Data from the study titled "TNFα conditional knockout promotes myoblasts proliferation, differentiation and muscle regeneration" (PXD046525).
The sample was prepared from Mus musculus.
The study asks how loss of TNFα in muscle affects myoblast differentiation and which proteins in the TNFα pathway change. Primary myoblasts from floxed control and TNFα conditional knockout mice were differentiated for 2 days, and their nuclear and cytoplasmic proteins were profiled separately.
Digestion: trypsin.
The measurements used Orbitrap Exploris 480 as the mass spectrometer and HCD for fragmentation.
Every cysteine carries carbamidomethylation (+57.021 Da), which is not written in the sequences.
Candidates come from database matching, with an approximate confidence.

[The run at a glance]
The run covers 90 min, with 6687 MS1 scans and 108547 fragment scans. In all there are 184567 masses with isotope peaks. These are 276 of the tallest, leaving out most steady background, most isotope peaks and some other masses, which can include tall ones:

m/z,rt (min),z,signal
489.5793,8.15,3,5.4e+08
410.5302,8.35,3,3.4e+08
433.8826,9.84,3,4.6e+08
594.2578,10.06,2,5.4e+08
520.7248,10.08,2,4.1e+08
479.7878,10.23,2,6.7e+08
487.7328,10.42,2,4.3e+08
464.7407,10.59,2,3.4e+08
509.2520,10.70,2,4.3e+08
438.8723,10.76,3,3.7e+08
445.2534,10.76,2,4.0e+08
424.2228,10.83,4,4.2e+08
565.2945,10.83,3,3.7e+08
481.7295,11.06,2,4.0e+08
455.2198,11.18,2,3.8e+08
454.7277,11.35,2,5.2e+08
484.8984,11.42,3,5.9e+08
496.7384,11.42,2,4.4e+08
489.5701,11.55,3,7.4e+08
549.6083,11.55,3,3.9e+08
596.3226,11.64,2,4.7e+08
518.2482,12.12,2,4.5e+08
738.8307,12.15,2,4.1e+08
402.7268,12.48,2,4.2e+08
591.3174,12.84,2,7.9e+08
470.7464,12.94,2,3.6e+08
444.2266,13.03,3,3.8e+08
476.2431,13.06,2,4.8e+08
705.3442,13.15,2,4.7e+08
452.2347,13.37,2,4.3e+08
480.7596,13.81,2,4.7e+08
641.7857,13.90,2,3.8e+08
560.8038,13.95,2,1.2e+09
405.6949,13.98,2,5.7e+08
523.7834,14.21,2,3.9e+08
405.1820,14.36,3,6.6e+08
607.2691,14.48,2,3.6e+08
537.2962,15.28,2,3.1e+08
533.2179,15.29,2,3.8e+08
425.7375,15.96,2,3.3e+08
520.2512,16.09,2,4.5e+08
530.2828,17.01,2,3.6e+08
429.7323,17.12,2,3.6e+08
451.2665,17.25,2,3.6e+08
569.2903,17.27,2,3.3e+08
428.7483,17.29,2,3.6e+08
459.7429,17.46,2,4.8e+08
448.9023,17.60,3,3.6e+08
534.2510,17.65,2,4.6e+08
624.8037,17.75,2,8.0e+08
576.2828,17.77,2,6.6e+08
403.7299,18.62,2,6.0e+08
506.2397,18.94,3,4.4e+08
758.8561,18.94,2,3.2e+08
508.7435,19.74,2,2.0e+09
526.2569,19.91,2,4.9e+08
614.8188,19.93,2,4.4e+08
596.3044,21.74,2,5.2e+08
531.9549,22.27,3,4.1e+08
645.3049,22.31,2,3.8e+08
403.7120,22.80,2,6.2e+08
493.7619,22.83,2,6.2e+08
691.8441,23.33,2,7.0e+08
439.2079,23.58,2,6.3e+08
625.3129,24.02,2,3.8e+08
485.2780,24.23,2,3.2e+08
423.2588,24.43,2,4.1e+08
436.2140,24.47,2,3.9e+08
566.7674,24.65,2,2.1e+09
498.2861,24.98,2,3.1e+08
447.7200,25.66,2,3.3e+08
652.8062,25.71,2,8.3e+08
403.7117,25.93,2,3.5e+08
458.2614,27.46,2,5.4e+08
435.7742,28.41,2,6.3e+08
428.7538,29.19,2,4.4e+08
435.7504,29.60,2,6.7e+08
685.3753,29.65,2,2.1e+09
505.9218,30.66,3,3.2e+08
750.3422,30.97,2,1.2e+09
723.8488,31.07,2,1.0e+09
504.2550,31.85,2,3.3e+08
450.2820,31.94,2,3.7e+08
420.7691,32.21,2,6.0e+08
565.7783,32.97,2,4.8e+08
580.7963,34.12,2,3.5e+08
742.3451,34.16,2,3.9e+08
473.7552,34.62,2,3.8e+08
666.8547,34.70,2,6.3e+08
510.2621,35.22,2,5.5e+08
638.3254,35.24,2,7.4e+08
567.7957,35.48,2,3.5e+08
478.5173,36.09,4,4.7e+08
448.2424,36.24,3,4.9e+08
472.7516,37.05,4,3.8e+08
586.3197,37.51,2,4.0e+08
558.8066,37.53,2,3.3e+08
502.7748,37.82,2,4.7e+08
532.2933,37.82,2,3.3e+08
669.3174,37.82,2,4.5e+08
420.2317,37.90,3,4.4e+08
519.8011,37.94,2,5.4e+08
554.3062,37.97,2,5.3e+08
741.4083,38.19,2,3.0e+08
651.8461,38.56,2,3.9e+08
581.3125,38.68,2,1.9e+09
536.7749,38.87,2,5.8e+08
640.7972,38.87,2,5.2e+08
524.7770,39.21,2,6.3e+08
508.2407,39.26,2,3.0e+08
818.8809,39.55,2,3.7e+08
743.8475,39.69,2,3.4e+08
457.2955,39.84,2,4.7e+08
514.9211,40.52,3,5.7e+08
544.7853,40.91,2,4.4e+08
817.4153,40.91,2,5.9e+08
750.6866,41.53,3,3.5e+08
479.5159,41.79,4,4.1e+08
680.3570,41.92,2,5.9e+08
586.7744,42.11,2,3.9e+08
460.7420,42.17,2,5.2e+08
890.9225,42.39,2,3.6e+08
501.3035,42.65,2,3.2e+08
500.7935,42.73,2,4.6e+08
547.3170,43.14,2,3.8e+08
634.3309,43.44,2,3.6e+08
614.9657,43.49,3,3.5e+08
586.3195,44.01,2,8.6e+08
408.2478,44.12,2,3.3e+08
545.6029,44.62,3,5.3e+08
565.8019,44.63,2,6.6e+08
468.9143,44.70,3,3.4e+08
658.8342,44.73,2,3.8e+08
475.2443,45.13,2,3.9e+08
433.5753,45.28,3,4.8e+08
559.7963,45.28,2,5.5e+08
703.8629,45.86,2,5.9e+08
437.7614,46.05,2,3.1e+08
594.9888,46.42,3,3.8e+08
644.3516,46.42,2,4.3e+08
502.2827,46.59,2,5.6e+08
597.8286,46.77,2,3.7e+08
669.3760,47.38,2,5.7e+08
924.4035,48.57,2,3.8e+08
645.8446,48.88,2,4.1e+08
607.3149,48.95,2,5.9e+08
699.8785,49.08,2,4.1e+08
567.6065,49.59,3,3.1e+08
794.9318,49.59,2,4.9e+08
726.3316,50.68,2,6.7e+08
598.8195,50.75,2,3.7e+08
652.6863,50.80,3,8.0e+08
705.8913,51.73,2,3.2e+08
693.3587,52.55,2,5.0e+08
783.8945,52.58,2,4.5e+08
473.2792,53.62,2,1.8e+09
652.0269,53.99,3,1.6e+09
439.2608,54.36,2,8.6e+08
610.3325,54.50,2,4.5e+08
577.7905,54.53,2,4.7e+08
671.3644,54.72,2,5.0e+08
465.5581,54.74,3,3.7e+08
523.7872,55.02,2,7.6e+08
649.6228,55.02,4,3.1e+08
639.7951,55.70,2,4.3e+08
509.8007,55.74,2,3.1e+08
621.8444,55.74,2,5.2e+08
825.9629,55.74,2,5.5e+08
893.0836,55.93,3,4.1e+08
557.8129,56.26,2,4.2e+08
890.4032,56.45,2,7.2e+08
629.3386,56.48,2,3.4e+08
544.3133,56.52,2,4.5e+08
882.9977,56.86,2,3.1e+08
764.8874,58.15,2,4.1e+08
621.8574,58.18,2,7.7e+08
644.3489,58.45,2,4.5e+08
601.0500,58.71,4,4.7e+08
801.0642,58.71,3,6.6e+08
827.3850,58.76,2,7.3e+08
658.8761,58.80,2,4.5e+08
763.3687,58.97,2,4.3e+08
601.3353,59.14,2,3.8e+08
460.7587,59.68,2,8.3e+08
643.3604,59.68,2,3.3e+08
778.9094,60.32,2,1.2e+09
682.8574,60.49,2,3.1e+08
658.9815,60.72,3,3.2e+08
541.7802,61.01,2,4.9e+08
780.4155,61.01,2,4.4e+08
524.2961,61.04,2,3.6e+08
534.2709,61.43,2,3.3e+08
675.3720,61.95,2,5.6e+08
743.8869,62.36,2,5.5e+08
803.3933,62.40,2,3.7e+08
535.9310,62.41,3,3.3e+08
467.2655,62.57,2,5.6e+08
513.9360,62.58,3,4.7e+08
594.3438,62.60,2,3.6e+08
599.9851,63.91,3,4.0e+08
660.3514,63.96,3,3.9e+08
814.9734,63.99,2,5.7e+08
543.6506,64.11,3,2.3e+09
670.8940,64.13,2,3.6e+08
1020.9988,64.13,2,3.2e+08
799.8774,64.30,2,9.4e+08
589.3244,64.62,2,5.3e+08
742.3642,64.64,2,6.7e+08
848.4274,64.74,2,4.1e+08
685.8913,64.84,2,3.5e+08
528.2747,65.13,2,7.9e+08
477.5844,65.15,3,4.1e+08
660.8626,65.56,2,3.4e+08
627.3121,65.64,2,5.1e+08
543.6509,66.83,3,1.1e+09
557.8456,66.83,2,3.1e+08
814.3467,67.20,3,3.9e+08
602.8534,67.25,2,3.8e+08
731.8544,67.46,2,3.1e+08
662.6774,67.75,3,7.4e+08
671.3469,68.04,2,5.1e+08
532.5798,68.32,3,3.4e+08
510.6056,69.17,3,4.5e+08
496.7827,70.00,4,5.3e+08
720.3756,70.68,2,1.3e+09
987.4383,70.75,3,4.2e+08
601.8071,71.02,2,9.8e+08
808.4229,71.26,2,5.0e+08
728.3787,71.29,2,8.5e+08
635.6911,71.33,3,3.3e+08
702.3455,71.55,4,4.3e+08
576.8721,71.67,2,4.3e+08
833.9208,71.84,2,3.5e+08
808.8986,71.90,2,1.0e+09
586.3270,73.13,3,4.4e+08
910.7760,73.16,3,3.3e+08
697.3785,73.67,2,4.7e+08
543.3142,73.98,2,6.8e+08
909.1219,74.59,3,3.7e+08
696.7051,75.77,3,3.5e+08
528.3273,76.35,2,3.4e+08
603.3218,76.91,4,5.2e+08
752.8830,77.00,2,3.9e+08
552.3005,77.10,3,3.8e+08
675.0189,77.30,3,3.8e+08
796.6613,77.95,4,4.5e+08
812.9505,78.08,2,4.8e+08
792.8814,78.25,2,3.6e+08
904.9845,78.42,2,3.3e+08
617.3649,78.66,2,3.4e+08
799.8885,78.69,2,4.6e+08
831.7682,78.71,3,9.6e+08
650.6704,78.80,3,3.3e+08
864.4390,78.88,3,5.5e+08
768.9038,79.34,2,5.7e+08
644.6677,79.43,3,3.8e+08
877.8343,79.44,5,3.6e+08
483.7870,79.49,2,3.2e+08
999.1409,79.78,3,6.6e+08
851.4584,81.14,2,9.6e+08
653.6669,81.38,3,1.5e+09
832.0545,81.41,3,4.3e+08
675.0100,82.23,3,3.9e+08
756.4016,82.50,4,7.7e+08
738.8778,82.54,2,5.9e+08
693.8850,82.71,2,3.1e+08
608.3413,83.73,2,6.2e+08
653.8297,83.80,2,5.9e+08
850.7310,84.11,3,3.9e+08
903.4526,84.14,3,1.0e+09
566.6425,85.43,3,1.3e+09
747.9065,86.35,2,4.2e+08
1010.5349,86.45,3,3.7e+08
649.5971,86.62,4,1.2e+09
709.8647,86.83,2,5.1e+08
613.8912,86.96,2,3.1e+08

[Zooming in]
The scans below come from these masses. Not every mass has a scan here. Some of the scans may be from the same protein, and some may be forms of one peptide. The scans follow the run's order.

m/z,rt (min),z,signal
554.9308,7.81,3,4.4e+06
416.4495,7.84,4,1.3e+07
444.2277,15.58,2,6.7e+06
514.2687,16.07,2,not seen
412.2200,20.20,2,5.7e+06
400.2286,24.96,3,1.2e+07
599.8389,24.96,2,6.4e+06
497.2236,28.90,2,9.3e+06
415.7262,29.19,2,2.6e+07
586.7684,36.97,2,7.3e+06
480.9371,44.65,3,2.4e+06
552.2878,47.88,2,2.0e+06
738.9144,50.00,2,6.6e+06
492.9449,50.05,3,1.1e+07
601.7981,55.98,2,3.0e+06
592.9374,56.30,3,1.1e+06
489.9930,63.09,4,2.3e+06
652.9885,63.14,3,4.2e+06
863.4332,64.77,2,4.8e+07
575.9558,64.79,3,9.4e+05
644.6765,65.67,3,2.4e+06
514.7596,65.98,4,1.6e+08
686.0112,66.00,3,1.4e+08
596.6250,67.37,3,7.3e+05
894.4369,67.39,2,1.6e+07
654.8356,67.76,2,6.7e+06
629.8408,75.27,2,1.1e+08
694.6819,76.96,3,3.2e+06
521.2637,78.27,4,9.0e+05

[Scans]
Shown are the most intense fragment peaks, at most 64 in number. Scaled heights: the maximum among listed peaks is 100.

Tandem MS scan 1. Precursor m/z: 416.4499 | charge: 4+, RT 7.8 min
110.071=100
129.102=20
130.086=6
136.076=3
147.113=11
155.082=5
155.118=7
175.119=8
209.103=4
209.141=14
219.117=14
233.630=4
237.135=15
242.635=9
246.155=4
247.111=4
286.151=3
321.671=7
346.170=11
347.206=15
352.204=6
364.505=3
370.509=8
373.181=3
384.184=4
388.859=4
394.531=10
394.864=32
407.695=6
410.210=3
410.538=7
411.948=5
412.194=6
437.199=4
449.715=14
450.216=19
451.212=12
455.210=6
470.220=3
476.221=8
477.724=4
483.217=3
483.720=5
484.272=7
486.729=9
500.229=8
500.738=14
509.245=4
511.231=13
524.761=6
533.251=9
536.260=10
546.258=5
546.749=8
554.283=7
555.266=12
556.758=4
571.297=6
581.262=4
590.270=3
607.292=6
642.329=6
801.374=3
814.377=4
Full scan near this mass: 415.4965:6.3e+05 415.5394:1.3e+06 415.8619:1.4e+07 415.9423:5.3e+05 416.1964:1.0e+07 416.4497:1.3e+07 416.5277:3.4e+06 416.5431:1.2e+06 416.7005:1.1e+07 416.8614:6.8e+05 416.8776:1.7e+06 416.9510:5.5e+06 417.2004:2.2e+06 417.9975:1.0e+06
Sequences that fit:
1. HVMSVHASGDASHTAR | 0.99
Protein: Band 4.1-like protein 3 (Epb41l3, Q9WV92)
Ion assignments: 175.119 = y1 | 246.155 = y2 | 347.206 = y3 | 484.272 = y4 | 242.635 = y4(2+) | 571.297 = y5 | 286.151 = y5(2+) | 642.329 = y6 | 321.671 = y6(2+) | 814.377 = y8 | 407.695 = y8(2+) | 451.212 = y9(2+) | 486.729 = y10(2+) | 555.266 = y11(2+) | 370.509 = y11(3+) | 476.221 = y14(3+) | 509.245 = y15(3+) | 237.135 = b2 | 455.210 = b4 | 554.283 = b5 | 346.170 = b6(2+) | 511.231 = b10(2+) | 546.749 = b11(2+) | 590.270 = b12(2+) | 233.630 = y4-H2O(2+) | 477.724 = y10-H2O(2+) | 546.258 = y11-H2O(2+) | 437.199 = b4-H2O | 536.260 = b5-H2O | 581.262 = b12-H2O(2+) | 209.141 = a2 | 411.948 = parent-H2O(4+) | 412.194 = parent-NH3(4+) | 209.103 = internal-HA | 110.071 = imm(H)

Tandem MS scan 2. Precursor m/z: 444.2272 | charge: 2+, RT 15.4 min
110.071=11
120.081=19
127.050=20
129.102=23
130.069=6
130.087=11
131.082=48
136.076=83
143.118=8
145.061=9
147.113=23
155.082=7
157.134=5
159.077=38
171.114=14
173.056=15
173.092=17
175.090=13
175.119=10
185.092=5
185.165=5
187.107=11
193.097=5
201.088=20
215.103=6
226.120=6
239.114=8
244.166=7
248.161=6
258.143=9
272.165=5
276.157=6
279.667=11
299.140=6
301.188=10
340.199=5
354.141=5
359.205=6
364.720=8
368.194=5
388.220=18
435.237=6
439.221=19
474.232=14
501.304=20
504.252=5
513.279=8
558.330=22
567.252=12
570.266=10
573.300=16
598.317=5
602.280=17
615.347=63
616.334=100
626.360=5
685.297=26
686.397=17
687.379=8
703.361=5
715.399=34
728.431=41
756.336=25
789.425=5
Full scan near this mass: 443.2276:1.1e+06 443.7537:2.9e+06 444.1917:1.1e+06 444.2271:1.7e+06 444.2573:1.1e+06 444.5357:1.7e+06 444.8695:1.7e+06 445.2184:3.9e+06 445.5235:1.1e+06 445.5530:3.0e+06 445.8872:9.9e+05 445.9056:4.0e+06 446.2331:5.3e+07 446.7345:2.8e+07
Sequences that fit:
1. GDVDISGPK | 0.99
Protein: AHNAK nucleoprotein (Ahnak, E9Q616)
Ion assignments: 147.113 = y1 | 244.166 = y2 | 301.188 = y3 | 388.220 = y4 | 501.304 = y5 | 616.334 = y6 | 715.399 = y7 | 173.056 = b2 | 129.102 = y1-H2O | 130.087 = y1-NH3 | 598.317 = y6-H2O | 145.061 = a2 | 258.143 = internal-ISG
Further peaks fit a co-eluting peptide: THDVGGYYYEK (3+), giving 239.114 = b2 | 276.157 = y2 | 354.141 = b3 | 439.221 = y3 | 567.252 = b6 | 602.280 = y4

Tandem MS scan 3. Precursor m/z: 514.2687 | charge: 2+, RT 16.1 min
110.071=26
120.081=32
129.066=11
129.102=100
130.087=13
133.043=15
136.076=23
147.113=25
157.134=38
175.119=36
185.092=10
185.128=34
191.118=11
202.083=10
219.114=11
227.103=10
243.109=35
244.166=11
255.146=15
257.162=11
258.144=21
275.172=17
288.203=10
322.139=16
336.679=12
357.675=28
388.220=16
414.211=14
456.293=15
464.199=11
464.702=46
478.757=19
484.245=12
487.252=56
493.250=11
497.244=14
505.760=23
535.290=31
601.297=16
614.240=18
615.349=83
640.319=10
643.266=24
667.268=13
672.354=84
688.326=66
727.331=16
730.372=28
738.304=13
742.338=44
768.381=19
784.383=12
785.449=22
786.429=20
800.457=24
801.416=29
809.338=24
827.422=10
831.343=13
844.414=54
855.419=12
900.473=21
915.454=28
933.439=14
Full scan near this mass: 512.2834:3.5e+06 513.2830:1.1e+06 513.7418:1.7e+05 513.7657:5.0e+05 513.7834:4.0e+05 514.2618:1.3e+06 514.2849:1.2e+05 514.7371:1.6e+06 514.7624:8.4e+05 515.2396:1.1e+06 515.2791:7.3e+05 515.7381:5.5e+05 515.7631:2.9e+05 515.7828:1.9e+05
Sequences that fit:
1. AGNLHFSGPK | 0.99
Protein: AHNAK nucleoprotein (Ahnak, E9Q616)
Ion assignments: 147.113 = y1 | 244.166 = y2 | 388.220 = y4 | 535.290 = y5 | 672.354 = y6 | 336.679 = y6(2+) | 478.757 = y9(2+) | 129.066 = b2 | 243.109 = b3 | 493.250 = b5 | 640.319 = b6 | 784.383 = b8 | 129.102 = y1-H2O | 130.087 = y1-NH3 | 505.760 = parent-NH3(2+) | 110.071 = imm(H) | 120.081 = imm(F)

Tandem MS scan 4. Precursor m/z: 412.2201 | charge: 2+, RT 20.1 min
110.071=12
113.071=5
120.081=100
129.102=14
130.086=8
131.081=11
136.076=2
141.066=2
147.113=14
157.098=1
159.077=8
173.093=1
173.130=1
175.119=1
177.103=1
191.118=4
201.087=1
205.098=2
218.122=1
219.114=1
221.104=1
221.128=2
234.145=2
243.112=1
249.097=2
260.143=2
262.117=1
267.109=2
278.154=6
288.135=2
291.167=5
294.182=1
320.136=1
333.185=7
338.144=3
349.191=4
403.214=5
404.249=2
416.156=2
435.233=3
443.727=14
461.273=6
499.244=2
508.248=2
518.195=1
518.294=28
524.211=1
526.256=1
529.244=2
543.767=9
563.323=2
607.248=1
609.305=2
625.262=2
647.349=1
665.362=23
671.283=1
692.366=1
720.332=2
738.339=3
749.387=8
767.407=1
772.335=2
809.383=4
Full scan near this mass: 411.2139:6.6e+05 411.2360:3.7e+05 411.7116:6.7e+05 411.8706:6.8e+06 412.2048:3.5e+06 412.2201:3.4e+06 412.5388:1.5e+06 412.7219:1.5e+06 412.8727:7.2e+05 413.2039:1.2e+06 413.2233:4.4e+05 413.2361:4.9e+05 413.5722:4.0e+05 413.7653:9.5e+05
Sequences that fit:
1. GTFGGLGSK | 0.99
Protein: AHNAK nucleoprotein (Ahnak, E9Q616)
Ion assignments: 147.113 = y1 | 234.145 = y2 | 291.167 = y3 | 404.249 = y4 | 461.273 = y5 | 518.294 = y6 | 665.362 = y7 | 333.185 = y7(2+) | 159.077 = b2 | 129.102 = y1-H2O | 130.086 = y1-NH3 | 647.349 = y7-H2O | 749.387 = y8-NH3 | 141.066 = b2-H2O | 288.135 = b3-H2O | 131.081 = a2 | 278.154 = a3 | 403.214 = parent-H2O(2+) | 177.103 = internal-FG-CO | 205.098 = internal-FG | 262.117 = internal-FGG | 120.081 = imm(F)

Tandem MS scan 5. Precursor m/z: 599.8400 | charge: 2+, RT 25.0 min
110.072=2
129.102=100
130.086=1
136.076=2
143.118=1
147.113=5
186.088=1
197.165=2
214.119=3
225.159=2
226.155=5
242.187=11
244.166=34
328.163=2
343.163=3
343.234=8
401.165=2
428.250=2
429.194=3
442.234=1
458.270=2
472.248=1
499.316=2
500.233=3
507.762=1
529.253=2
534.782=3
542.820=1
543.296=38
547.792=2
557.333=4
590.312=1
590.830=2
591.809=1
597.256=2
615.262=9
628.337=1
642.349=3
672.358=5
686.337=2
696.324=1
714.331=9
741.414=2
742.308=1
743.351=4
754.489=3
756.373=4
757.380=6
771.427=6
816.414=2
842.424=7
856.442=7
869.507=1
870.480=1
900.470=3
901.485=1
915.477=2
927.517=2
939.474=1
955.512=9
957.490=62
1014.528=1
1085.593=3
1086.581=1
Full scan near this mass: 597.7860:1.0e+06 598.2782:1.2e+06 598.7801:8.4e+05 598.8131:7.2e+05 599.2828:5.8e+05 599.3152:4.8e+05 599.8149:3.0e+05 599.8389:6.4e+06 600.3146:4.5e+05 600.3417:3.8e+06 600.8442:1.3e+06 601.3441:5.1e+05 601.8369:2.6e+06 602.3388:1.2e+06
Sequences that fit:
1. IKGEVDVDVPK | 0.99
Protein: AHNAK nucleoprotein (Ahnak, E9Q616)
Ion assignments: 147.113 = y1 | 244.166 = y2 | 343.234 = y3 | 557.333 = y5 | 672.358 = y6 | 771.427 = y7 | 900.470 = y8 | 957.490 = y9 | 1085.593 = y10 | 543.296 = y10(2+) | 242.187 = b2 | 428.250 = b4 | 642.349 = b6 | 741.414 = b7 | 856.442 = b8 | 955.512 = b9 | 129.102 = y1-H2O | 130.086 = y1-NH3 | 226.155 = y2-H2O | 939.474 = y9-H2O | 534.782 = y10-NH3(2+) | 225.159 = b2-NH3 | 927.517 = a9 | 590.830 = parent-H2O(2+) | 401.165 = internal-GEVD

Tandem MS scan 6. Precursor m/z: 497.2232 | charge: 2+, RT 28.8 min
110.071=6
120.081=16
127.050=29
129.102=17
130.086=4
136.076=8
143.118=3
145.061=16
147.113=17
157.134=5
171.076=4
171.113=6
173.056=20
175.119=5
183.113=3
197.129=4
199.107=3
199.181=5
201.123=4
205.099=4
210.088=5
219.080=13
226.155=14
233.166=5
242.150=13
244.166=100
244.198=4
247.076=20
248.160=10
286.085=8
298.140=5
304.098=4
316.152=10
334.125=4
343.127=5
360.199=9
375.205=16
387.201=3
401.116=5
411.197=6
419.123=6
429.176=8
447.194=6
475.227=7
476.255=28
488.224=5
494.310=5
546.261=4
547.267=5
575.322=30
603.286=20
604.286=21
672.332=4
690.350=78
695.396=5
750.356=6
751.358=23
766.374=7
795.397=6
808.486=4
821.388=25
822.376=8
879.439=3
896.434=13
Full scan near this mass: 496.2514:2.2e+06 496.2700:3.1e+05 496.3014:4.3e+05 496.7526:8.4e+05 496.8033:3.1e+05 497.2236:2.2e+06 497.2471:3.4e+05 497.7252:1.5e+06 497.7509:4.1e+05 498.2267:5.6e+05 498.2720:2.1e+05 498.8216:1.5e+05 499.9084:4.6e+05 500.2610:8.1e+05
Sequences that fit:
1. GDMDVTMPK | 0.99
Protein: AHNAK nucleoprotein (Ahnak, E9Q616)
Ion assignments: 147.113 = y1 | 244.166 = y2 | 375.205 = y3 | 476.255 = y4 | 575.322 = y5 | 690.350 = y6 | 821.388 = y7 | 411.197 = y7(2+) | 173.056 = b2 | 304.098 = b3 | 419.123 = b4 | 129.102 = y1-H2O | 130.086 = y1-NH3 | 226.155 = y2-H2O | 672.332 = y6-H2O | 286.085 = b3-H2O | 401.116 = b4-H2O | 145.061 = a2 | 183.113 = internal-VT-H2O | 201.123 = internal-VT | 219.080 = internal-DM-CO | 247.076 = internal-DM | 298.140 = internal-DVT-H2O | 316.152 = internal-DVT | 447.194 = internal-MDVT

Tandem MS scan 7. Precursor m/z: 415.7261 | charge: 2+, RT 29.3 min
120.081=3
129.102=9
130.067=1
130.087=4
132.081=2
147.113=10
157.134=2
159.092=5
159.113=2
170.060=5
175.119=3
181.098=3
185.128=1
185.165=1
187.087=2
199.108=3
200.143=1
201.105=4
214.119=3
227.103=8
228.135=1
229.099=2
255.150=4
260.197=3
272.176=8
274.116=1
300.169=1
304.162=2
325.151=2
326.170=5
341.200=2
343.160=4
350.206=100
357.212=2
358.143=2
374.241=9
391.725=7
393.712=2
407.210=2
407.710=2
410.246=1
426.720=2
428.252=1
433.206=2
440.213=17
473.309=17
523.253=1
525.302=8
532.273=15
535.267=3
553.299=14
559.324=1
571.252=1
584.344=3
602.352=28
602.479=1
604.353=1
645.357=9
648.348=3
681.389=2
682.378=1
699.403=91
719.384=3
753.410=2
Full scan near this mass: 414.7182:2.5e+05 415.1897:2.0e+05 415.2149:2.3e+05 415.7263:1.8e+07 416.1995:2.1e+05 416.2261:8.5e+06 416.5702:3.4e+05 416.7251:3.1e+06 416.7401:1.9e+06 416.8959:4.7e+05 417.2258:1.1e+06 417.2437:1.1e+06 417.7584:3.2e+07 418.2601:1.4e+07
Sequences that fit:
1. MPEVNIK | 0.99
Protein: AHNAK nucleoprotein (Ahnak, E9Q616)
Ion assignments: 147.113 = y1 | 260.197 = y2 | 374.241 = y3 | 473.309 = y4 | 602.352 = y5 | 699.403 = y6 | 350.206 = y6(2+) | 229.099 = b2 | 358.143 = b3 | 571.252 = b5 | 129.102 = y1-H2O | 130.087 = y1-NH3 | 357.212 = y3-NH3 | 584.344 = y5-H2O | 681.389 = y6-H2O | 682.378 = y6-NH3 | 341.200 = y6-H2O(2+) | 201.105 = a2 | 407.210 = parent-NH3(2+) | 199.108 = internal-PE-CO | 214.119 = internal-VN | 227.103 = internal-PE | 228.135 = internal-NI | 325.151 = internal-EVN-H2O | 326.170 = internal-PEV | 343.160 = internal-EVN | 440.213 = internal-PEVN | 553.299 = internal-PEVNI

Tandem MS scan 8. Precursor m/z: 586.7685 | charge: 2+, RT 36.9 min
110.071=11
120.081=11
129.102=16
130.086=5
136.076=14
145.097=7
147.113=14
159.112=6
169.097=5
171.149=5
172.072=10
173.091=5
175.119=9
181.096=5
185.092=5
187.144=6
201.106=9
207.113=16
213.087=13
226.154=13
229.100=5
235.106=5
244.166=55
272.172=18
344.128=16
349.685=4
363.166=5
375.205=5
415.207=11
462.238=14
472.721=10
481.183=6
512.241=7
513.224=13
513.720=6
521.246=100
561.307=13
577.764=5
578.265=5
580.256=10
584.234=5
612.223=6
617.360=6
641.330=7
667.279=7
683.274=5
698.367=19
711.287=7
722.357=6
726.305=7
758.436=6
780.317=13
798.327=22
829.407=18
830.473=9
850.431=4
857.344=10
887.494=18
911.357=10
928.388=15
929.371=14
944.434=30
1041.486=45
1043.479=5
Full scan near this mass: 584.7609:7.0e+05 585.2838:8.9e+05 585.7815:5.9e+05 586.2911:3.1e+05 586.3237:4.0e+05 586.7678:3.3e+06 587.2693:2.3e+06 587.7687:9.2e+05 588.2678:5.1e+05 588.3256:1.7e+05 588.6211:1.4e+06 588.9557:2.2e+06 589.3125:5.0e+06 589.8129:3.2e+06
Sequences that fit:
1. MPDMHVSMPK | 0.99
Protein: AHNAK nucleoprotein (Ahnak, E9Q616)
Ion assignments: 147.113 = y1 | 244.166 = y2 | 375.205 = y3 | 462.238 = y4 | 561.307 = y5 | 698.367 = y6 | 349.685 = y6(2+) | 829.407 = y7 | 415.207 = y7(2+) | 944.434 = y8 | 472.721 = y8(2+) | 1041.486 = y9 | 521.246 = y9(2+) | 229.100 = b2 | 344.128 = b3 | 612.223 = b5 | 798.327 = b7 | 929.371 = b8 | 513.720 = b9(2+) | 129.102 = y1-H2O | 130.086 = y1-NH3 | 226.154 = y2-H2O | 512.241 = y9-H2O(2+) | 780.317 = b7-H2O | 911.357 = b8-H2O | 201.106 = a2 | 584.234 = a5 | 577.764 = parent-H2O(2+) | 185.092 = internal-PD-CO | 213.087 = internal-PD | 481.183 = internal-PDMH | 580.256 = internal-PDMHV | 110.071 = imm(H) | 578.265 = parent-H2O(2+) 13C

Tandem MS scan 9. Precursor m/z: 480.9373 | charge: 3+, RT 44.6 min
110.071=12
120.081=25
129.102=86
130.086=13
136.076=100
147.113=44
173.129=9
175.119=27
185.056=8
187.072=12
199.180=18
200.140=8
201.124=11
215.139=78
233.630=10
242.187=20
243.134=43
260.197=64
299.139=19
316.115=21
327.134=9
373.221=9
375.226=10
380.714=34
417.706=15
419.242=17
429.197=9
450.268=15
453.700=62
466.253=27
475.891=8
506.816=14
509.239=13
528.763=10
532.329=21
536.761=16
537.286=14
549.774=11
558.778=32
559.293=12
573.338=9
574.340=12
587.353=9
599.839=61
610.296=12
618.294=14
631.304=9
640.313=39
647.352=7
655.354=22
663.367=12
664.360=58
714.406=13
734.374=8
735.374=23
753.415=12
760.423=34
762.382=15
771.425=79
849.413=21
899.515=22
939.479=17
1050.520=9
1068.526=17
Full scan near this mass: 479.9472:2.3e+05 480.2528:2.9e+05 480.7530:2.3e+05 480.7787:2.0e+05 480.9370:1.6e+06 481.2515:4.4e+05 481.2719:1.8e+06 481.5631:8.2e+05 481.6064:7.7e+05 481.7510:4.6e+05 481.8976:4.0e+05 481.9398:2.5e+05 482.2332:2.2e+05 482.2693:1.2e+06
Sequences that fit:
1. IEGELKGPELDLK | 0.99
Protein: AHNAK nucleoprotein (Ahnak, E9Q616)
Ion assignments: 147.113 = y1 | 260.197 = y2 | 375.226 = y3 | 714.406 = y6 | 771.425 = y7 | 899.515 = y8 | 450.268 = y8(2+) | 599.839 = y11(2+) | 664.360 = y12(2+) | 243.134 = b2 | 429.197 = b4 | 129.102 = y1-H2O | 130.086 = y1-NH3 | 242.187 = y2-H2O | 753.415 = y7-H2O | 655.354 = y12-H2O(2+) | 215.139 = a2 | 316.115 = internal-EGE

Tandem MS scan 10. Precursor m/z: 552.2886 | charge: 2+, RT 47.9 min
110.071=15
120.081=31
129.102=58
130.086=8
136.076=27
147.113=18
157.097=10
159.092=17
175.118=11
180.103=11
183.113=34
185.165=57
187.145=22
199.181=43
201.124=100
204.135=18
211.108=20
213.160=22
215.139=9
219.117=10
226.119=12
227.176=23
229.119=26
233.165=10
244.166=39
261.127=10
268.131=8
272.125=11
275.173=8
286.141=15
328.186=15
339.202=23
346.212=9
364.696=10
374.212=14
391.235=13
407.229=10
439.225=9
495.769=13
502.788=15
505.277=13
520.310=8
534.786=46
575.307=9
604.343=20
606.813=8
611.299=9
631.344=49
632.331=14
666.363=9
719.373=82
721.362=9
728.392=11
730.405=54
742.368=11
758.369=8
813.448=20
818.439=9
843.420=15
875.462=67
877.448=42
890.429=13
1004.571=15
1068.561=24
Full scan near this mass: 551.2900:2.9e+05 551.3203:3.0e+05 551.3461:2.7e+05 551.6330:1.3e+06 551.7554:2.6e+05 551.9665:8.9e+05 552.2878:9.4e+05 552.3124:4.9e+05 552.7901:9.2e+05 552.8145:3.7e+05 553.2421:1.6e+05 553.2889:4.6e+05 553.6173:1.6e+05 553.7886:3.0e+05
Sequences that fit:
1. EVGVDVNFPK | 0.99
Protein: AHNAK nucleoprotein (Ahnak, E9Q616)
Ion assignments: 147.113 = y1 | 244.166 = y2 | 391.235 = y3 | 505.277 = y4 | 604.343 = y5 | 719.373 = y6 | 818.439 = y7 | 875.462 = y8 | 229.119 = b2 | 286.141 = b3 | 129.102 = y1-H2O | 130.086 = y1-NH3 | 374.212 = y3-NH3 | 211.108 = b2-H2O | 268.131 = b3-H2O | 201.124 = a2 | 272.125 = internal-GVD | 120.081 = imm(F)

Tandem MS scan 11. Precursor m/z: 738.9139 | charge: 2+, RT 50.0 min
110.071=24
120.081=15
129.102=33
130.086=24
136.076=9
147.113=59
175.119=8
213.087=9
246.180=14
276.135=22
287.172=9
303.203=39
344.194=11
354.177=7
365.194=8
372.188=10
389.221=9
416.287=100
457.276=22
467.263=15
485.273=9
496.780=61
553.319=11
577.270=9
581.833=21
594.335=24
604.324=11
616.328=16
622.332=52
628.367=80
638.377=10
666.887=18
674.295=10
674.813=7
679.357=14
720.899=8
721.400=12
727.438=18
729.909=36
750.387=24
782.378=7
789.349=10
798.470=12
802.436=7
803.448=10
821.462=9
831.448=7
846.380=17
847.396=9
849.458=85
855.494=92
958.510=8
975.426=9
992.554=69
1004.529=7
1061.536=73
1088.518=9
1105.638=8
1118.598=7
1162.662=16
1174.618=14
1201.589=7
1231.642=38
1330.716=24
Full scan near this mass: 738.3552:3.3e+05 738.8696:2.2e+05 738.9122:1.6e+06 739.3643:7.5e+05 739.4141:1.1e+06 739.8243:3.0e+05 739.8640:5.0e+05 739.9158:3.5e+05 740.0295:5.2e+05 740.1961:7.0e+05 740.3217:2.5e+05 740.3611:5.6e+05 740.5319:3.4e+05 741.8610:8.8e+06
Sequences that fit:
1. GSGLGLHGAVPDIGVK | 0.99
Protein: AHNAK nucleoprotein (Ahnak, E9Q616)
Ion assignments: 147.113 = y1 | 246.180 = y2 | 303.203 = y3 | 416.287 = y4 | 628.367 = y6 | 727.438 = y7 | 798.470 = y8 | 855.494 = y9 | 992.554 = y10 | 496.780 = y10(2+) | 1105.638 = y11 | 553.319 = y11(2+) | 1162.662 = y12 | 581.833 = y12(2+) | 638.377 = y13(2+) | 666.887 = y14(2+) | 372.188 = b5 | 485.273 = b6 | 622.332 = b7 | 679.357 = b8 | 750.387 = b9 | 849.458 = b10 | 1061.536 = b12 | 1174.618 = b13 | 1231.642 = b14 | 616.328 = b14(2+) | 1330.716 = b15 | 129.102 = y1-H2O | 130.086 = y1-NH3 | 354.177 = b5-H2O | 467.263 = b6-H2O | 604.324 = b7-H2O | 831.448 = b10-H2O | 344.194 = a5 | 457.276 = a6 | 594.335 = a7 | 821.462 = a10 | 729.909 = parent-H2O(2+) | 213.087 = internal-PD | 365.194 = internal-GLHG | 110.071 = imm(H)

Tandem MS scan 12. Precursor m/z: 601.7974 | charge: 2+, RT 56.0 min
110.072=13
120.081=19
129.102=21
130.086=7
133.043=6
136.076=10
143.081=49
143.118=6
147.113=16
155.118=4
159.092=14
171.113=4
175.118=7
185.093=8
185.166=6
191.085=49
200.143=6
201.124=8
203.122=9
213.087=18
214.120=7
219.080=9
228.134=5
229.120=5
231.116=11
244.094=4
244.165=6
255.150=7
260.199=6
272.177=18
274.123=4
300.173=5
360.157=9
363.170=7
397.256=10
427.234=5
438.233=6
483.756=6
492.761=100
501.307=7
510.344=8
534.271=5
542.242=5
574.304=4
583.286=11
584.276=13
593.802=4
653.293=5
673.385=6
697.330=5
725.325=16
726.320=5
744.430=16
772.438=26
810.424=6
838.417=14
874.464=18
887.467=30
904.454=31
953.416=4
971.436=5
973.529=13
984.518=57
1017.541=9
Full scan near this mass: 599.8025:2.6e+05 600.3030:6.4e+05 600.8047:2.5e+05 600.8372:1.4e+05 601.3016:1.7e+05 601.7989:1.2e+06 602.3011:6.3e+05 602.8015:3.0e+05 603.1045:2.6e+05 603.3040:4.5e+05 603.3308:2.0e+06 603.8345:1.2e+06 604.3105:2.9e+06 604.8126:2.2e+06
Sequences that fit:
1. SMPDFDLHLK | 0.99
Protein: AHNAK nucleoprotein (Ahnak, E9Q616)
Ion assignments: 147.113 = y1 | 260.199 = y2 | 397.256 = y3 | 510.344 = y4 | 772.438 = y6 | 887.467 = y7 | 984.518 = y8 | 492.761 = y8(2+) | 219.080 = b2 | 129.102 = y1-H2O | 130.086 = y1-NH3 | 483.756 = y8-H2O(2+) | 191.085 = a2 | 185.093 = internal-PD-CO | 201.124 = internal-DL-CO | 213.087 = internal-PD | 229.120 = internal-DL | 360.157 = internal-PDF | 725.325 = internal-PDFDLH | 110.072 = imm(H) | 120.081 = imm(F)

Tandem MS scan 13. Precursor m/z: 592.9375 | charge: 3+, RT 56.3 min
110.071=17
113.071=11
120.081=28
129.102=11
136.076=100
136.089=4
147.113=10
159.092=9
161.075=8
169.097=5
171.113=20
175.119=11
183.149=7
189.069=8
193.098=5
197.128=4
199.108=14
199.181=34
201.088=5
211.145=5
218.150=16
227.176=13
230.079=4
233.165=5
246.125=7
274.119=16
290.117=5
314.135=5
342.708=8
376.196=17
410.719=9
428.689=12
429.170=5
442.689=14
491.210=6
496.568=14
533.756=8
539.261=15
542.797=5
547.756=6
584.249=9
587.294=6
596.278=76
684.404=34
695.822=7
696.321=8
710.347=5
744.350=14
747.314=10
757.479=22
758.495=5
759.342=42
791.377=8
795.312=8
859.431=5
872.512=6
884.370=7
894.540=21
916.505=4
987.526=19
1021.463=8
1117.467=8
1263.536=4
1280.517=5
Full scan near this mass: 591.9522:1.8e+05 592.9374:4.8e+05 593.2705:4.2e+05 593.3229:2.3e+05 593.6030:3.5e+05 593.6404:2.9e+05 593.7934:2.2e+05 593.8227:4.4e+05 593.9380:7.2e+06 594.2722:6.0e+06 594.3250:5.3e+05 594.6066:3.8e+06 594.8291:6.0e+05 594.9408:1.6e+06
Sequences that fit:
1. GMTPAEAEMHFLEN[+0.9840]AK | 0.75
2. another sequence or form | 0.25
Protein: Band 4.1-like protein 3 (Epb41l3, Q9WV92), if the peptide is right
Ion assignments: 147.113 = y1 | 218.150 = y2 | 859.431 = y7 | 695.822 = y12(2+) | 744.350 = y13(2+) | 496.568 = y13(3+) | 189.069 = b2 | 290.117 = b3 | 129.102 = y1-H2O | 161.075 = a2 | 110.071 = imm(H) | 120.081 = imm(F) | 696.321 = y12(2+) 13C

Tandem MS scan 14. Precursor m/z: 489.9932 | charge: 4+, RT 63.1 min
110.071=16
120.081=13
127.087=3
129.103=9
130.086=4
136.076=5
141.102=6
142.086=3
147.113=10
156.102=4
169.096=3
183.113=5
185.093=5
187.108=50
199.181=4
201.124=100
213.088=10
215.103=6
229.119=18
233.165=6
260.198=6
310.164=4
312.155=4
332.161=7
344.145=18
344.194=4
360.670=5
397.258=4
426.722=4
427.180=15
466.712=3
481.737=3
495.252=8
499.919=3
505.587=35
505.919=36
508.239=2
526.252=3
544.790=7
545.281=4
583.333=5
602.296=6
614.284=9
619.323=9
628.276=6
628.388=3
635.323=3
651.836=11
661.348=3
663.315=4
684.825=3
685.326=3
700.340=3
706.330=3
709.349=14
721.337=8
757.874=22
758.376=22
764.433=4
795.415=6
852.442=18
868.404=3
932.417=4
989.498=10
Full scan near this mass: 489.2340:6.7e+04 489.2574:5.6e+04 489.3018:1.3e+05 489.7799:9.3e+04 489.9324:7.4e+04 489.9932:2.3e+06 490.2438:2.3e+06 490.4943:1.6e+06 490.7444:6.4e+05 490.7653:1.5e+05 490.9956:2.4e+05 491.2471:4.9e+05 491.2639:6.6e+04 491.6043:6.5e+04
Sequences that fit:
1. DIDVPDVDVHGPDWHLK | 0.99
Protein: AHNAK nucleoprotein (Ahnak, E9Q616)
Ion assignments: 147.113 = y1 | 260.198 = y2 | 397.258 = y3 | 583.333 = y4 | 795.415 = y6 | 852.442 = y7 | 426.722 = y7(2+) | 989.498 = y8 | 495.252 = y8(2+) | 544.790 = y9(2+) | 602.296 = y10(2+) | 651.836 = y11(2+) | 709.349 = y12(2+) | 757.874 = y13(2+) | 505.587 = y13(3+) | 229.119 = b2 | 344.145 = b3 | 129.103 = y1-H2O | 130.086 = y1-NH3 | 700.340 = y12-H2O(2+) | 201.124 = a2 | 185.093 = internal-PD-CO | 187.108 = internal-DV-CO | 213.088 = internal-PD | 215.103 = internal-DV | 312.155 = internal-DVP | 427.180 = internal-DVPD | 526.252 = internal-PDVDV | 663.315 = internal-PDVDVH | 110.071 = imm(H) | 505.919 = y13(3+) 13C | 758.376 = y13(2+) 13C

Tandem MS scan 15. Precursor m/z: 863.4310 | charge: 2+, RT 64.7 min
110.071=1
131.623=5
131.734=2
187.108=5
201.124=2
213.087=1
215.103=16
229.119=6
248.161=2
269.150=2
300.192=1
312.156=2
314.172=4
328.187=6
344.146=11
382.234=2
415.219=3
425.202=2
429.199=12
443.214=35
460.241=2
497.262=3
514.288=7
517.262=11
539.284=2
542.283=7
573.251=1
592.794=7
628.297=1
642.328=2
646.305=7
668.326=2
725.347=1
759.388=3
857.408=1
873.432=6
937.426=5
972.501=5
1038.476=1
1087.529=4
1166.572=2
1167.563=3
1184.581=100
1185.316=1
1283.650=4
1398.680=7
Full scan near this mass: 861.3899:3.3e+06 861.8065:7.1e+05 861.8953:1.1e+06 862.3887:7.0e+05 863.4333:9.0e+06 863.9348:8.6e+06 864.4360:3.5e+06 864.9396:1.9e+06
Sequences that fit:
1. VDIDVPDVNIEGPDTK | 0.99
Protein: AHNAK nucleoprotein (Ahnak, E9Q616)
Ion assignments: 248.161 = y2 | 460.241 = y4 | 517.262 = y5 | 646.305 = y6 | 759.388 = y7 | 873.432 = y8 | 972.501 = y9 | 1087.529 = y10 | 1184.581 = y11 | 592.794 = y11(2+) | 1283.650 = y12 | 642.328 = y12(2+) | 1398.680 = y13 | 215.103 = b2 | 328.187 = b3 | 443.214 = b4 | 542.283 = b5 | 628.297 = y6-H2O | 1166.572 = y11-H2O | 1167.563 = y11-NH3 | 425.202 = b4-H2O | 187.108 = a2 | 300.192 = a3 | 415.219 = a4 | 514.288 = a5 | 201.124 = internal-DI-CO | 213.087 = internal-PD | 229.119 = internal-DI | 312.156 = internal-DVP | 344.146 = internal-DID | 539.284 = internal-PDVNI | 668.326 = internal-PDVNIE

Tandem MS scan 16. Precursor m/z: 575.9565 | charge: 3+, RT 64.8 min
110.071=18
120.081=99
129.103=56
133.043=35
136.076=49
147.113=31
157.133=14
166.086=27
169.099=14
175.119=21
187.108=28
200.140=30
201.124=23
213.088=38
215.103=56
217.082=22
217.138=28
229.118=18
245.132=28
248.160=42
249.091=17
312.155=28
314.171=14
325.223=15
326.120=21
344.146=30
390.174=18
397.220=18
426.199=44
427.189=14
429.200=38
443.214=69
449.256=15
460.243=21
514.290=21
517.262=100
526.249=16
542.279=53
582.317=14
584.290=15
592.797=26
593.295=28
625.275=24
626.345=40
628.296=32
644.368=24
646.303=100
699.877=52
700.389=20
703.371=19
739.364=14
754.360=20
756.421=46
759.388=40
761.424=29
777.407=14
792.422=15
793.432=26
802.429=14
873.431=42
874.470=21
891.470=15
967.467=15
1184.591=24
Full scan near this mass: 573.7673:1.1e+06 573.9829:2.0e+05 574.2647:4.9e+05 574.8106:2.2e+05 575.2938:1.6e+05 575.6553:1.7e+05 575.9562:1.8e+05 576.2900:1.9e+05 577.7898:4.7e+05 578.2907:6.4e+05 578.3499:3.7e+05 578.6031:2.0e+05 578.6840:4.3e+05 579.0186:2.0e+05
The same neutral mass as scan 15, in a different charge state and at about the same time. Shared peaks include that scan's y2, y4, y5, y6, y7, y8, y11 and y11(2+).
Sequences that fit:
1. VDIDVPDVNIEGPDTK | 0.99
Protein: AHNAK nucleoprotein (Ahnak, E9Q616)
Ion assignments: 147.113 = y1 | 248.160 = y2 | 460.243 = y4 | 517.262 = y5 | 646.303 = y6 | 759.388 = y7 | 873.431 = y8 | 1184.591 = y11 | 592.797 = y11(2+) | 215.103 = b2 | 443.214 = b4 | 542.279 = b5 | 754.360 = b7 | 967.467 = b9 | 129.103 = y1-H2O | 628.296 = y6-H2O | 187.108 = a2 | 514.290 = a5 | 312.155 = internal-DVP | 344.146 = internal-DID | 426.199 = internal-PDVN | 593.295 = y11(2+) 13C

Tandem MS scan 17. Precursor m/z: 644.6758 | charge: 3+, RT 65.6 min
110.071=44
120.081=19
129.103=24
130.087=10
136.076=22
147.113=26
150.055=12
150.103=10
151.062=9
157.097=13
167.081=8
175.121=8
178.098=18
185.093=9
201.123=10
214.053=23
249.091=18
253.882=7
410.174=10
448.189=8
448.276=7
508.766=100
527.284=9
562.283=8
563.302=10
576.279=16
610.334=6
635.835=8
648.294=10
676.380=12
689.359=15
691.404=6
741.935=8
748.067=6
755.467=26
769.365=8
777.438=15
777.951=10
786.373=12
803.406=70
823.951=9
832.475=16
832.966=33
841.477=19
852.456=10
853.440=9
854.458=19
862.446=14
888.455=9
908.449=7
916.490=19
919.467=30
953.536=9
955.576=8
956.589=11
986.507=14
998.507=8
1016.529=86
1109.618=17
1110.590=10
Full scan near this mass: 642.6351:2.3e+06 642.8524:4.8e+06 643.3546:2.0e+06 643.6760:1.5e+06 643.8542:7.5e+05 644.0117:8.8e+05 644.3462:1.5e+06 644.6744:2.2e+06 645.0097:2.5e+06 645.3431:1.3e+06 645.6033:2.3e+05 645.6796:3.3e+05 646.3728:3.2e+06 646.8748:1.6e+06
Sequences that fit:
1. KQGFDLNIPGGEIDTSLK | 0.99
Protein: AHNAK nucleoprotein (Ahnak, E9Q616)
Ion assignments: 147.113 = y1 | 448.276 = y4 | 563.302 = y5 | 676.380 = y6 | 862.446 = y8 | 919.467 = y9 | 1016.529 = y10 | 508.766 = y10(2+) | 576.279 = b5 | 689.359 = b6 | 803.406 = b7 | 916.490 = b8 | 129.103 = y1-H2O | 130.087 = y1-NH3 | 998.507 = y10-H2O | 120.081 = b2-H2O(2+) | 786.373 = b7-NH3 | 201.123 = internal-SL

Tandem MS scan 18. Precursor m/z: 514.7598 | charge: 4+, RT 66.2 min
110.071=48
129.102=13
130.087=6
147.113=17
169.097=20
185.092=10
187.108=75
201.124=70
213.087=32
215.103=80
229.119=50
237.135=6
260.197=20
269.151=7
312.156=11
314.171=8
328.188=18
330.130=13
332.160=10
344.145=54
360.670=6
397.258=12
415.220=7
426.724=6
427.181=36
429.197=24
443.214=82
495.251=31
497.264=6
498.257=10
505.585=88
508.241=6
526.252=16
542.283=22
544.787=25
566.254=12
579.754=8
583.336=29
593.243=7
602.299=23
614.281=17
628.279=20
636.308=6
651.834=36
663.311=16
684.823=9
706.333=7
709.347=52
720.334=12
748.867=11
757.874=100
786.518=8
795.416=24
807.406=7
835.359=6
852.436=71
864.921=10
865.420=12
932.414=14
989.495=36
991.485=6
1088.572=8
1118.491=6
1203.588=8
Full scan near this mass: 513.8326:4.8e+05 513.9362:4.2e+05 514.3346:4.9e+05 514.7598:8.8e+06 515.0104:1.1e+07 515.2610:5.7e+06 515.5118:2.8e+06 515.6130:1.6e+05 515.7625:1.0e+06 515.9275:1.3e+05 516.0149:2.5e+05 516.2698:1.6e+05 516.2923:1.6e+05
Against scan 14, this peptide measures about 99.07 Da heavier. Recurring here: scan 14's y8, y8(2+), y9(2+), y10(2+), y11(2+), y12(2+), y13(2+) and y13(3+). Moved by the same mass: scan 14's b2 to 328.188 (b3 here), b3 to 443.214 (b4 here).
Sequences that fit:
1. VDIDVPDVDVHGPDWHLK | 0.99
Protein: AHNAK nucleoprotein (Ahnak, E9Q616)
Ion assignments: 147.113 = y1 | 260.197 = y2 | 397.258 = y3 | 583.336 = y4 | 795.416 = y6 | 852.436 = y7 | 426.724 = y7(2+) | 989.495 = y8 | 495.251 = y8(2+) | 1088.572 = y9 | 544.787 = y9(2+) | 1203.588 = y10 | 602.299 = y10(2+) | 651.834 = y11(2+) | 709.347 = y12(2+) | 757.874 = y13(2+) | 505.585 = y13(3+) | 807.406 = y14(2+) | 864.921 = y15(2+) | 215.103 = b2 | 328.188 = b3 | 443.214 = b4 | 542.283 = b5 | 129.102 = y1-H2O | 130.087 = y1-NH3 | 748.867 = y13-H2O(2+) | 187.108 = a2 | 415.220 = a4 | 185.092 = internal-PD-CO | 201.124 = internal-DI-CO | 213.087 = internal-PD | 229.119 = internal-DI | 237.135 = internal-VH | 312.156 = internal-DVP | 314.171 = internal-VDV | 330.130 = internal-DVD | 344.145 = internal-DID | 427.181 = internal-DVPD | 429.197 = internal-DVDV | 526.252 = internal-PDVDV | 663.311 = internal-PDVDVH | 110.071 = imm(H) | 865.420 = y15(2+) 13C

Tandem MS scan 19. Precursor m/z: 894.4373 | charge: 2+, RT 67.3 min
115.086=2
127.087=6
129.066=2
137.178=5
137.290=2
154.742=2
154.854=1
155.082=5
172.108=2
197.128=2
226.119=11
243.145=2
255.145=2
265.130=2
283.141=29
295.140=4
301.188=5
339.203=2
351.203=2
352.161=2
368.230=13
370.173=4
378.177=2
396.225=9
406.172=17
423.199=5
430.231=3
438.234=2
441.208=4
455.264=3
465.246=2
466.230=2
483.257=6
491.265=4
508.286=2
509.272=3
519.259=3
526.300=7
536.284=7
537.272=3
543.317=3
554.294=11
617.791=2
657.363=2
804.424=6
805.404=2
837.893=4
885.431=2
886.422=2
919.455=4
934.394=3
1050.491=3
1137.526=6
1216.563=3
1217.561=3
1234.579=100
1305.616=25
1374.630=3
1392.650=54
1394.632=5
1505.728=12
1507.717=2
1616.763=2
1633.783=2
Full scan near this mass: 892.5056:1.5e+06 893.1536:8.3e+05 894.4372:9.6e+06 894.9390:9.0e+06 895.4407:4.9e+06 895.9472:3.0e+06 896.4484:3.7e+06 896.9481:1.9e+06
Sequences that fit:
1. GPQISAPSMDFNLEGPK | 0.99
Protein: AHNAK nucleoprotein (Ahnak, E9Q616)
Ion assignments: 301.188 = y3 | 430.231 = y4 | 543.317 = y5 | 657.363 = y6 | 804.424 = y7 | 919.455 = y8 | 1050.491 = y9 | 1137.526 = y10 | 1234.579 = y11 | 617.791 = y11(2+) | 1305.616 = y12 | 1392.650 = y13 | 1505.728 = y14 | 1633.783 = y15 | 155.082 = b2 | 283.141 = b3 | 396.225 = b4 | 483.257 = b5 | 554.294 = b6 | 1216.563 = y11-H2O | 1217.561 = y11-NH3 | 1374.630 = y13-H2O | 1616.763 = y15-NH3 | 265.130 = b3-H2O | 465.246 = b5-H2O | 466.230 = b5-NH3 | 536.284 = b6-H2O | 537.272 = b6-NH3 | 127.087 = a2 | 255.145 = a3 | 368.230 = a4 | 455.264 = a5 | 526.300 = a6 | 885.431 = parent-H2O(2+) | 226.119 = internal-PQ | 339.203 = internal-PQI

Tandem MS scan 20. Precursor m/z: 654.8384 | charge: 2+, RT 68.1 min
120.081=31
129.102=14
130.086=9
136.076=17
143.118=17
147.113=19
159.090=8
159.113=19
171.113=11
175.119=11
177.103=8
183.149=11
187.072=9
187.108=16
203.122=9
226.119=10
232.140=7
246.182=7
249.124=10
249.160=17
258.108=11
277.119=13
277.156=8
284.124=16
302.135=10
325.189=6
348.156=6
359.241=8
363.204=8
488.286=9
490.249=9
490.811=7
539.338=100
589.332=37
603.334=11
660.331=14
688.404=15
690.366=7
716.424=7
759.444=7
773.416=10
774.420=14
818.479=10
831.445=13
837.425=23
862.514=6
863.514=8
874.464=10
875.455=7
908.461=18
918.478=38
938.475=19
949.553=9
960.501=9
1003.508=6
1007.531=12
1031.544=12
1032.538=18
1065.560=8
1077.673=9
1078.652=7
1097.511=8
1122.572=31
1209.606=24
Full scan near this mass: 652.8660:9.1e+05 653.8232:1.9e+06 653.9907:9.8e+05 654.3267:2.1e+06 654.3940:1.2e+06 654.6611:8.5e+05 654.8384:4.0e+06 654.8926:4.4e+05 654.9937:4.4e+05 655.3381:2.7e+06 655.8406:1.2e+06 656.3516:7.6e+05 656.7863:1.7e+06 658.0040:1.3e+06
Sequences that fit:
1. VSGFSDLIEDVK | 0.99
Protein: N-chimaerin (Chn1, Q91V57)
Ion assignments: 147.113 = y1 | 246.182 = y2 | 490.249 = y4 | 603.334 = y5 | 716.424 = y6 | 831.445 = y7 | 918.478 = y8 | 1065.560 = y9 | 1122.572 = y10 | 1209.606 = y11 | 187.108 = b2 | 129.102 = y1-H2O | 130.086 = y1-NH3 | 226.119 = b3-H2O | 159.113 = a2 | 120.081 = imm(F)

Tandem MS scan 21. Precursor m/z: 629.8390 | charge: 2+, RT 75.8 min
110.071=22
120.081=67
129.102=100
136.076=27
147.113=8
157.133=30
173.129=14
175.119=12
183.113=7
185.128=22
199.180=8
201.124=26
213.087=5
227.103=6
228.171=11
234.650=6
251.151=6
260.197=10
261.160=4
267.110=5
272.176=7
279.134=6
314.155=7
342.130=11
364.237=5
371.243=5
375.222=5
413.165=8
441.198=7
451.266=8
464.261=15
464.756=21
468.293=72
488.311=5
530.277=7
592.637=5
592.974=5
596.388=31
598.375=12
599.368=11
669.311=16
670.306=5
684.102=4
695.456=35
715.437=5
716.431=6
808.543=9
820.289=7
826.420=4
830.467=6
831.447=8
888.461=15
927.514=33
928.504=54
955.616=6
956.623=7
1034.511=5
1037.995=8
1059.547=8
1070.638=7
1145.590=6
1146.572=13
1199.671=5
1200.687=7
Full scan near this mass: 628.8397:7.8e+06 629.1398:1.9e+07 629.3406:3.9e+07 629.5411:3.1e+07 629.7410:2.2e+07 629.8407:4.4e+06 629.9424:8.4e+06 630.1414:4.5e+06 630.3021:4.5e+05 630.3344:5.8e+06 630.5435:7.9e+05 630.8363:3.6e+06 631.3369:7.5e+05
Sequences that fit:
1. ISMPDLNLN[+0.9840]LK | 0.65
2. another sequence or form | 0.35
Protein: AHNAK nucleoprotein (Ahnak, E9Q616), if the peptide is right
Ion assignments: 147.113 = y1 | 260.197 = y2 | 375.222 = y3 | 488.311 = y4 | 715.437 = y6 | 830.467 = y7 | 927.514 = y8 | 464.261 = y8(2+) | 1145.590 = y10 | 201.124 = b2 | 129.102 = y1-H2O | 183.113 = b2-H2O | 314.155 = b3-H2O | 173.129 = a2

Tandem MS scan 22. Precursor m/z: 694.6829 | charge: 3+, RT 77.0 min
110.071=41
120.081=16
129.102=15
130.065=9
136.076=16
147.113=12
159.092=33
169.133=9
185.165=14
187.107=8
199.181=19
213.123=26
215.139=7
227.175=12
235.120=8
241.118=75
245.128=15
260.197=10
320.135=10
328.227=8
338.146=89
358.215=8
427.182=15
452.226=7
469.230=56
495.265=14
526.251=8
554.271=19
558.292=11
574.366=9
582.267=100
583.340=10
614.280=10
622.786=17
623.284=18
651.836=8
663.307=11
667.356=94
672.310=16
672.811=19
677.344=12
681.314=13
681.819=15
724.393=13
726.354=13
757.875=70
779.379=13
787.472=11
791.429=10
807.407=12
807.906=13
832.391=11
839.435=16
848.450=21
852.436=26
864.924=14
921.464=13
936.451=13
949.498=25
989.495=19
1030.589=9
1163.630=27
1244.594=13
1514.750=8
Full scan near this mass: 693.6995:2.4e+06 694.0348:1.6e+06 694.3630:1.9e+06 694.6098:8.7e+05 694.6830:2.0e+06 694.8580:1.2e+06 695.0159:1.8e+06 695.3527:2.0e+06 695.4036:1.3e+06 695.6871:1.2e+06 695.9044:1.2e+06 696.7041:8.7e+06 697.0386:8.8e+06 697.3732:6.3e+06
Compared with scan 18, this peptide measures about 26.02 Da heavier. Shared peaks include that scan's y2, y4, y7, y8, y11(2+), y13(2+), y14(2+) and y15(2+). Moved by the same mass: scan 18's b2 to 241.118, b4 to 469.230.
Sequences that fit:
1. [+26.0157]-VDIDVPDVDVHGPDWHLK | 0.85
2. another sequence or form | 0.15
Protein: AHNAK nucleoprotein (Ahnak, E9Q616)
Ion assignments: 147.113 = y1 | 260.197 = y2 | 583.340 = y4 | 852.436 = y7 | 989.495 = y8 | 651.836 = y11(2+) | 1514.750 = y13 | 757.875 = y13(2+) | 807.407 = y14(2+) | 864.924 = y15(2+) | 921.464 = y16(2+) | 241.118 = b2 | 469.230 = b4 | 129.102 = y1-H2O | 213.123 = a2 | 427.182 = internal-DVPD | 526.251 = internal-PDVDV | 663.307 = internal-PDVDVH | 110.071 = imm(H) | 159.092 = imm(W) | 807.906 = y14(2+) 13C

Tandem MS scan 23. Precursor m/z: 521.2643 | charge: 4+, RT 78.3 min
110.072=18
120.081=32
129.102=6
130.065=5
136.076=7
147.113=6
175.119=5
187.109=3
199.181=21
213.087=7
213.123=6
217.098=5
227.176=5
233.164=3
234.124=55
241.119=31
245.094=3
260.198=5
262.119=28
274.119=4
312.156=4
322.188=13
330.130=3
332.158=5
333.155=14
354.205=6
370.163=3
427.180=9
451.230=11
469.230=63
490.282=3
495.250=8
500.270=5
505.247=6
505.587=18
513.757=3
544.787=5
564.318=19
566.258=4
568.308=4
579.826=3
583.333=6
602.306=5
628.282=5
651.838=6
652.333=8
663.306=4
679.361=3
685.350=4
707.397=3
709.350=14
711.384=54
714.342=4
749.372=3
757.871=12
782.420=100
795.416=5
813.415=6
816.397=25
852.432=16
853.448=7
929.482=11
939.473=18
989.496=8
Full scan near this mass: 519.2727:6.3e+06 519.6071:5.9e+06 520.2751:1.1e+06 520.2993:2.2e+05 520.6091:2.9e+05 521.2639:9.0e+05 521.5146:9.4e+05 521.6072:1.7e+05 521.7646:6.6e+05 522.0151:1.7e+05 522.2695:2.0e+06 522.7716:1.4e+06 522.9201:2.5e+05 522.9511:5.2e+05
Same neutral mass as scan 22, at another charge. Shared peaks include scan 22's b4, y1, y2, y4, y7, y8, y11(2+) and y13(2+).
Sequences that fit:
1. [+26.0157]-VDIDVPDVDVHGPDWHLK | 0.90
Protein: AHNAK nucleoprotein (Ahnak, E9Q616)
Ion assignments: 147.113 = y1 | 260.198 = y2 | 583.333 = y4 | 795.416 = y6 | 852.432 = y7 | 989.496 = y8 | 495.250 = y8(2+) | 544.787 = y9(2+) | 602.306 = y10(2+) | 651.838 = y11(2+) | 709.350 = y12(2+) | 757.871 = y13(2+) | 505.587 = y13(3+) | 241.119 = b2 | 354.205 = b3 | 469.230 = b4 | 568.308 = b5 | 129.102 = y1-H2O | 749.372 = y13-NH3(2+) | 213.123 = a2 | 312.156 = internal-DVP | 330.130 = internal-DVD | 451.230 = internal-VDVH | 110.072 = imm(H)

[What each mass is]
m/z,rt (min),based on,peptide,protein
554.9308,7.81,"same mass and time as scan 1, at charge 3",HVMSVHASGDASHTAR,Epb41l3
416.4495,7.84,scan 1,HVMSVHASGDASHTAR,Epb41l3
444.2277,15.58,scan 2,GDVDISGPK,Ahnak
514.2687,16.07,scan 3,AGNLHFSGPK,Ahnak
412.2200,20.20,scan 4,GTFGGLGSK,Ahnak
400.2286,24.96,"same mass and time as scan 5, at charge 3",IKGEVDVDVPK,Ahnak
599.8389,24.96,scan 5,IKGEVDVDVPK,Ahnak
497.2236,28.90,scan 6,GDMDVTMPK,Ahnak
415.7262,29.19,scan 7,MPEVNIK,Ahnak
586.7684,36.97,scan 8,MPDMHVSMPK,Ahnak
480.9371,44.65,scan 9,IEGELKGPELDLK,Ahnak
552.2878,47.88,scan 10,EVGVDVNFPK,Ahnak
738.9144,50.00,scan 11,GSGLGLHGAVPDIGVK,Ahnak
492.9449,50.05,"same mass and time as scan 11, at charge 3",GSGLGLHGAVPDIGVK,Ahnak
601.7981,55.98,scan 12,SMPDFDLHLK,Ahnak
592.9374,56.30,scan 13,GMTPAEAEMHFLEN[+0.9840]AK (uncertain),"Epb41l3, if the peptide is right"
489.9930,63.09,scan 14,DIDVPDVDVHGPDWHLK,Ahnak
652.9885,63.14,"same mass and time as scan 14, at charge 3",DIDVPDVDVHGPDWHLK,Ahnak
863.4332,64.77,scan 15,VDIDVPDVNIEGPDTK,Ahnak
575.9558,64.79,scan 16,VDIDVPDVNIEGPDTK,Ahnak
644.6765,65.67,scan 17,KQGFDLNIPGGEIDTSLK,Ahnak
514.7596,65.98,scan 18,VDIDVPDVDVHGPDWHLK,Ahnak
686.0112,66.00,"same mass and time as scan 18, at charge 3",VDIDVPDVDVHGPDWHLK,Ahnak
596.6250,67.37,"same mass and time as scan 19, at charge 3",GPQISAPSMDFNLEGPK,Ahnak
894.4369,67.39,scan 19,GPQISAPSMDFNLEGPK,Ahnak
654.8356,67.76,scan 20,VSGFSDLIEDVK,Chn1
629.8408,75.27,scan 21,ISMPDLNLN[+0.9840]LK (uncertain),"Ahnak, if the peptide is right"
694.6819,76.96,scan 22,[+26.0157]-VDIDVPDVDVHGPDWHLK,Ahnak
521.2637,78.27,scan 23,[+26.0157]-VDIDVPDVDVHGPDWHLK,Ahnak

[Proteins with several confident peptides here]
- Scans 2, 3, 4, 5, 6, 7, 8, 9, 10, 11, 12, 14, 15, 16, 17, 18, 19, 22 and 23: 16 peptides of AHNAK nucleoprotein (Ahnak, E9Q616). These scans cover residues 1539-1554, 1781-1789, 2321-2333, 2384-2394, 2438-2447, 2606-2623, 2937-2943, 3011-3020, 3037-3045, 4819-4836, 5224-5240, 5302-5317, 5387-5396, 5450-5459 and 5589-5597 of its 5656 residues. Scan 21 may belong here too.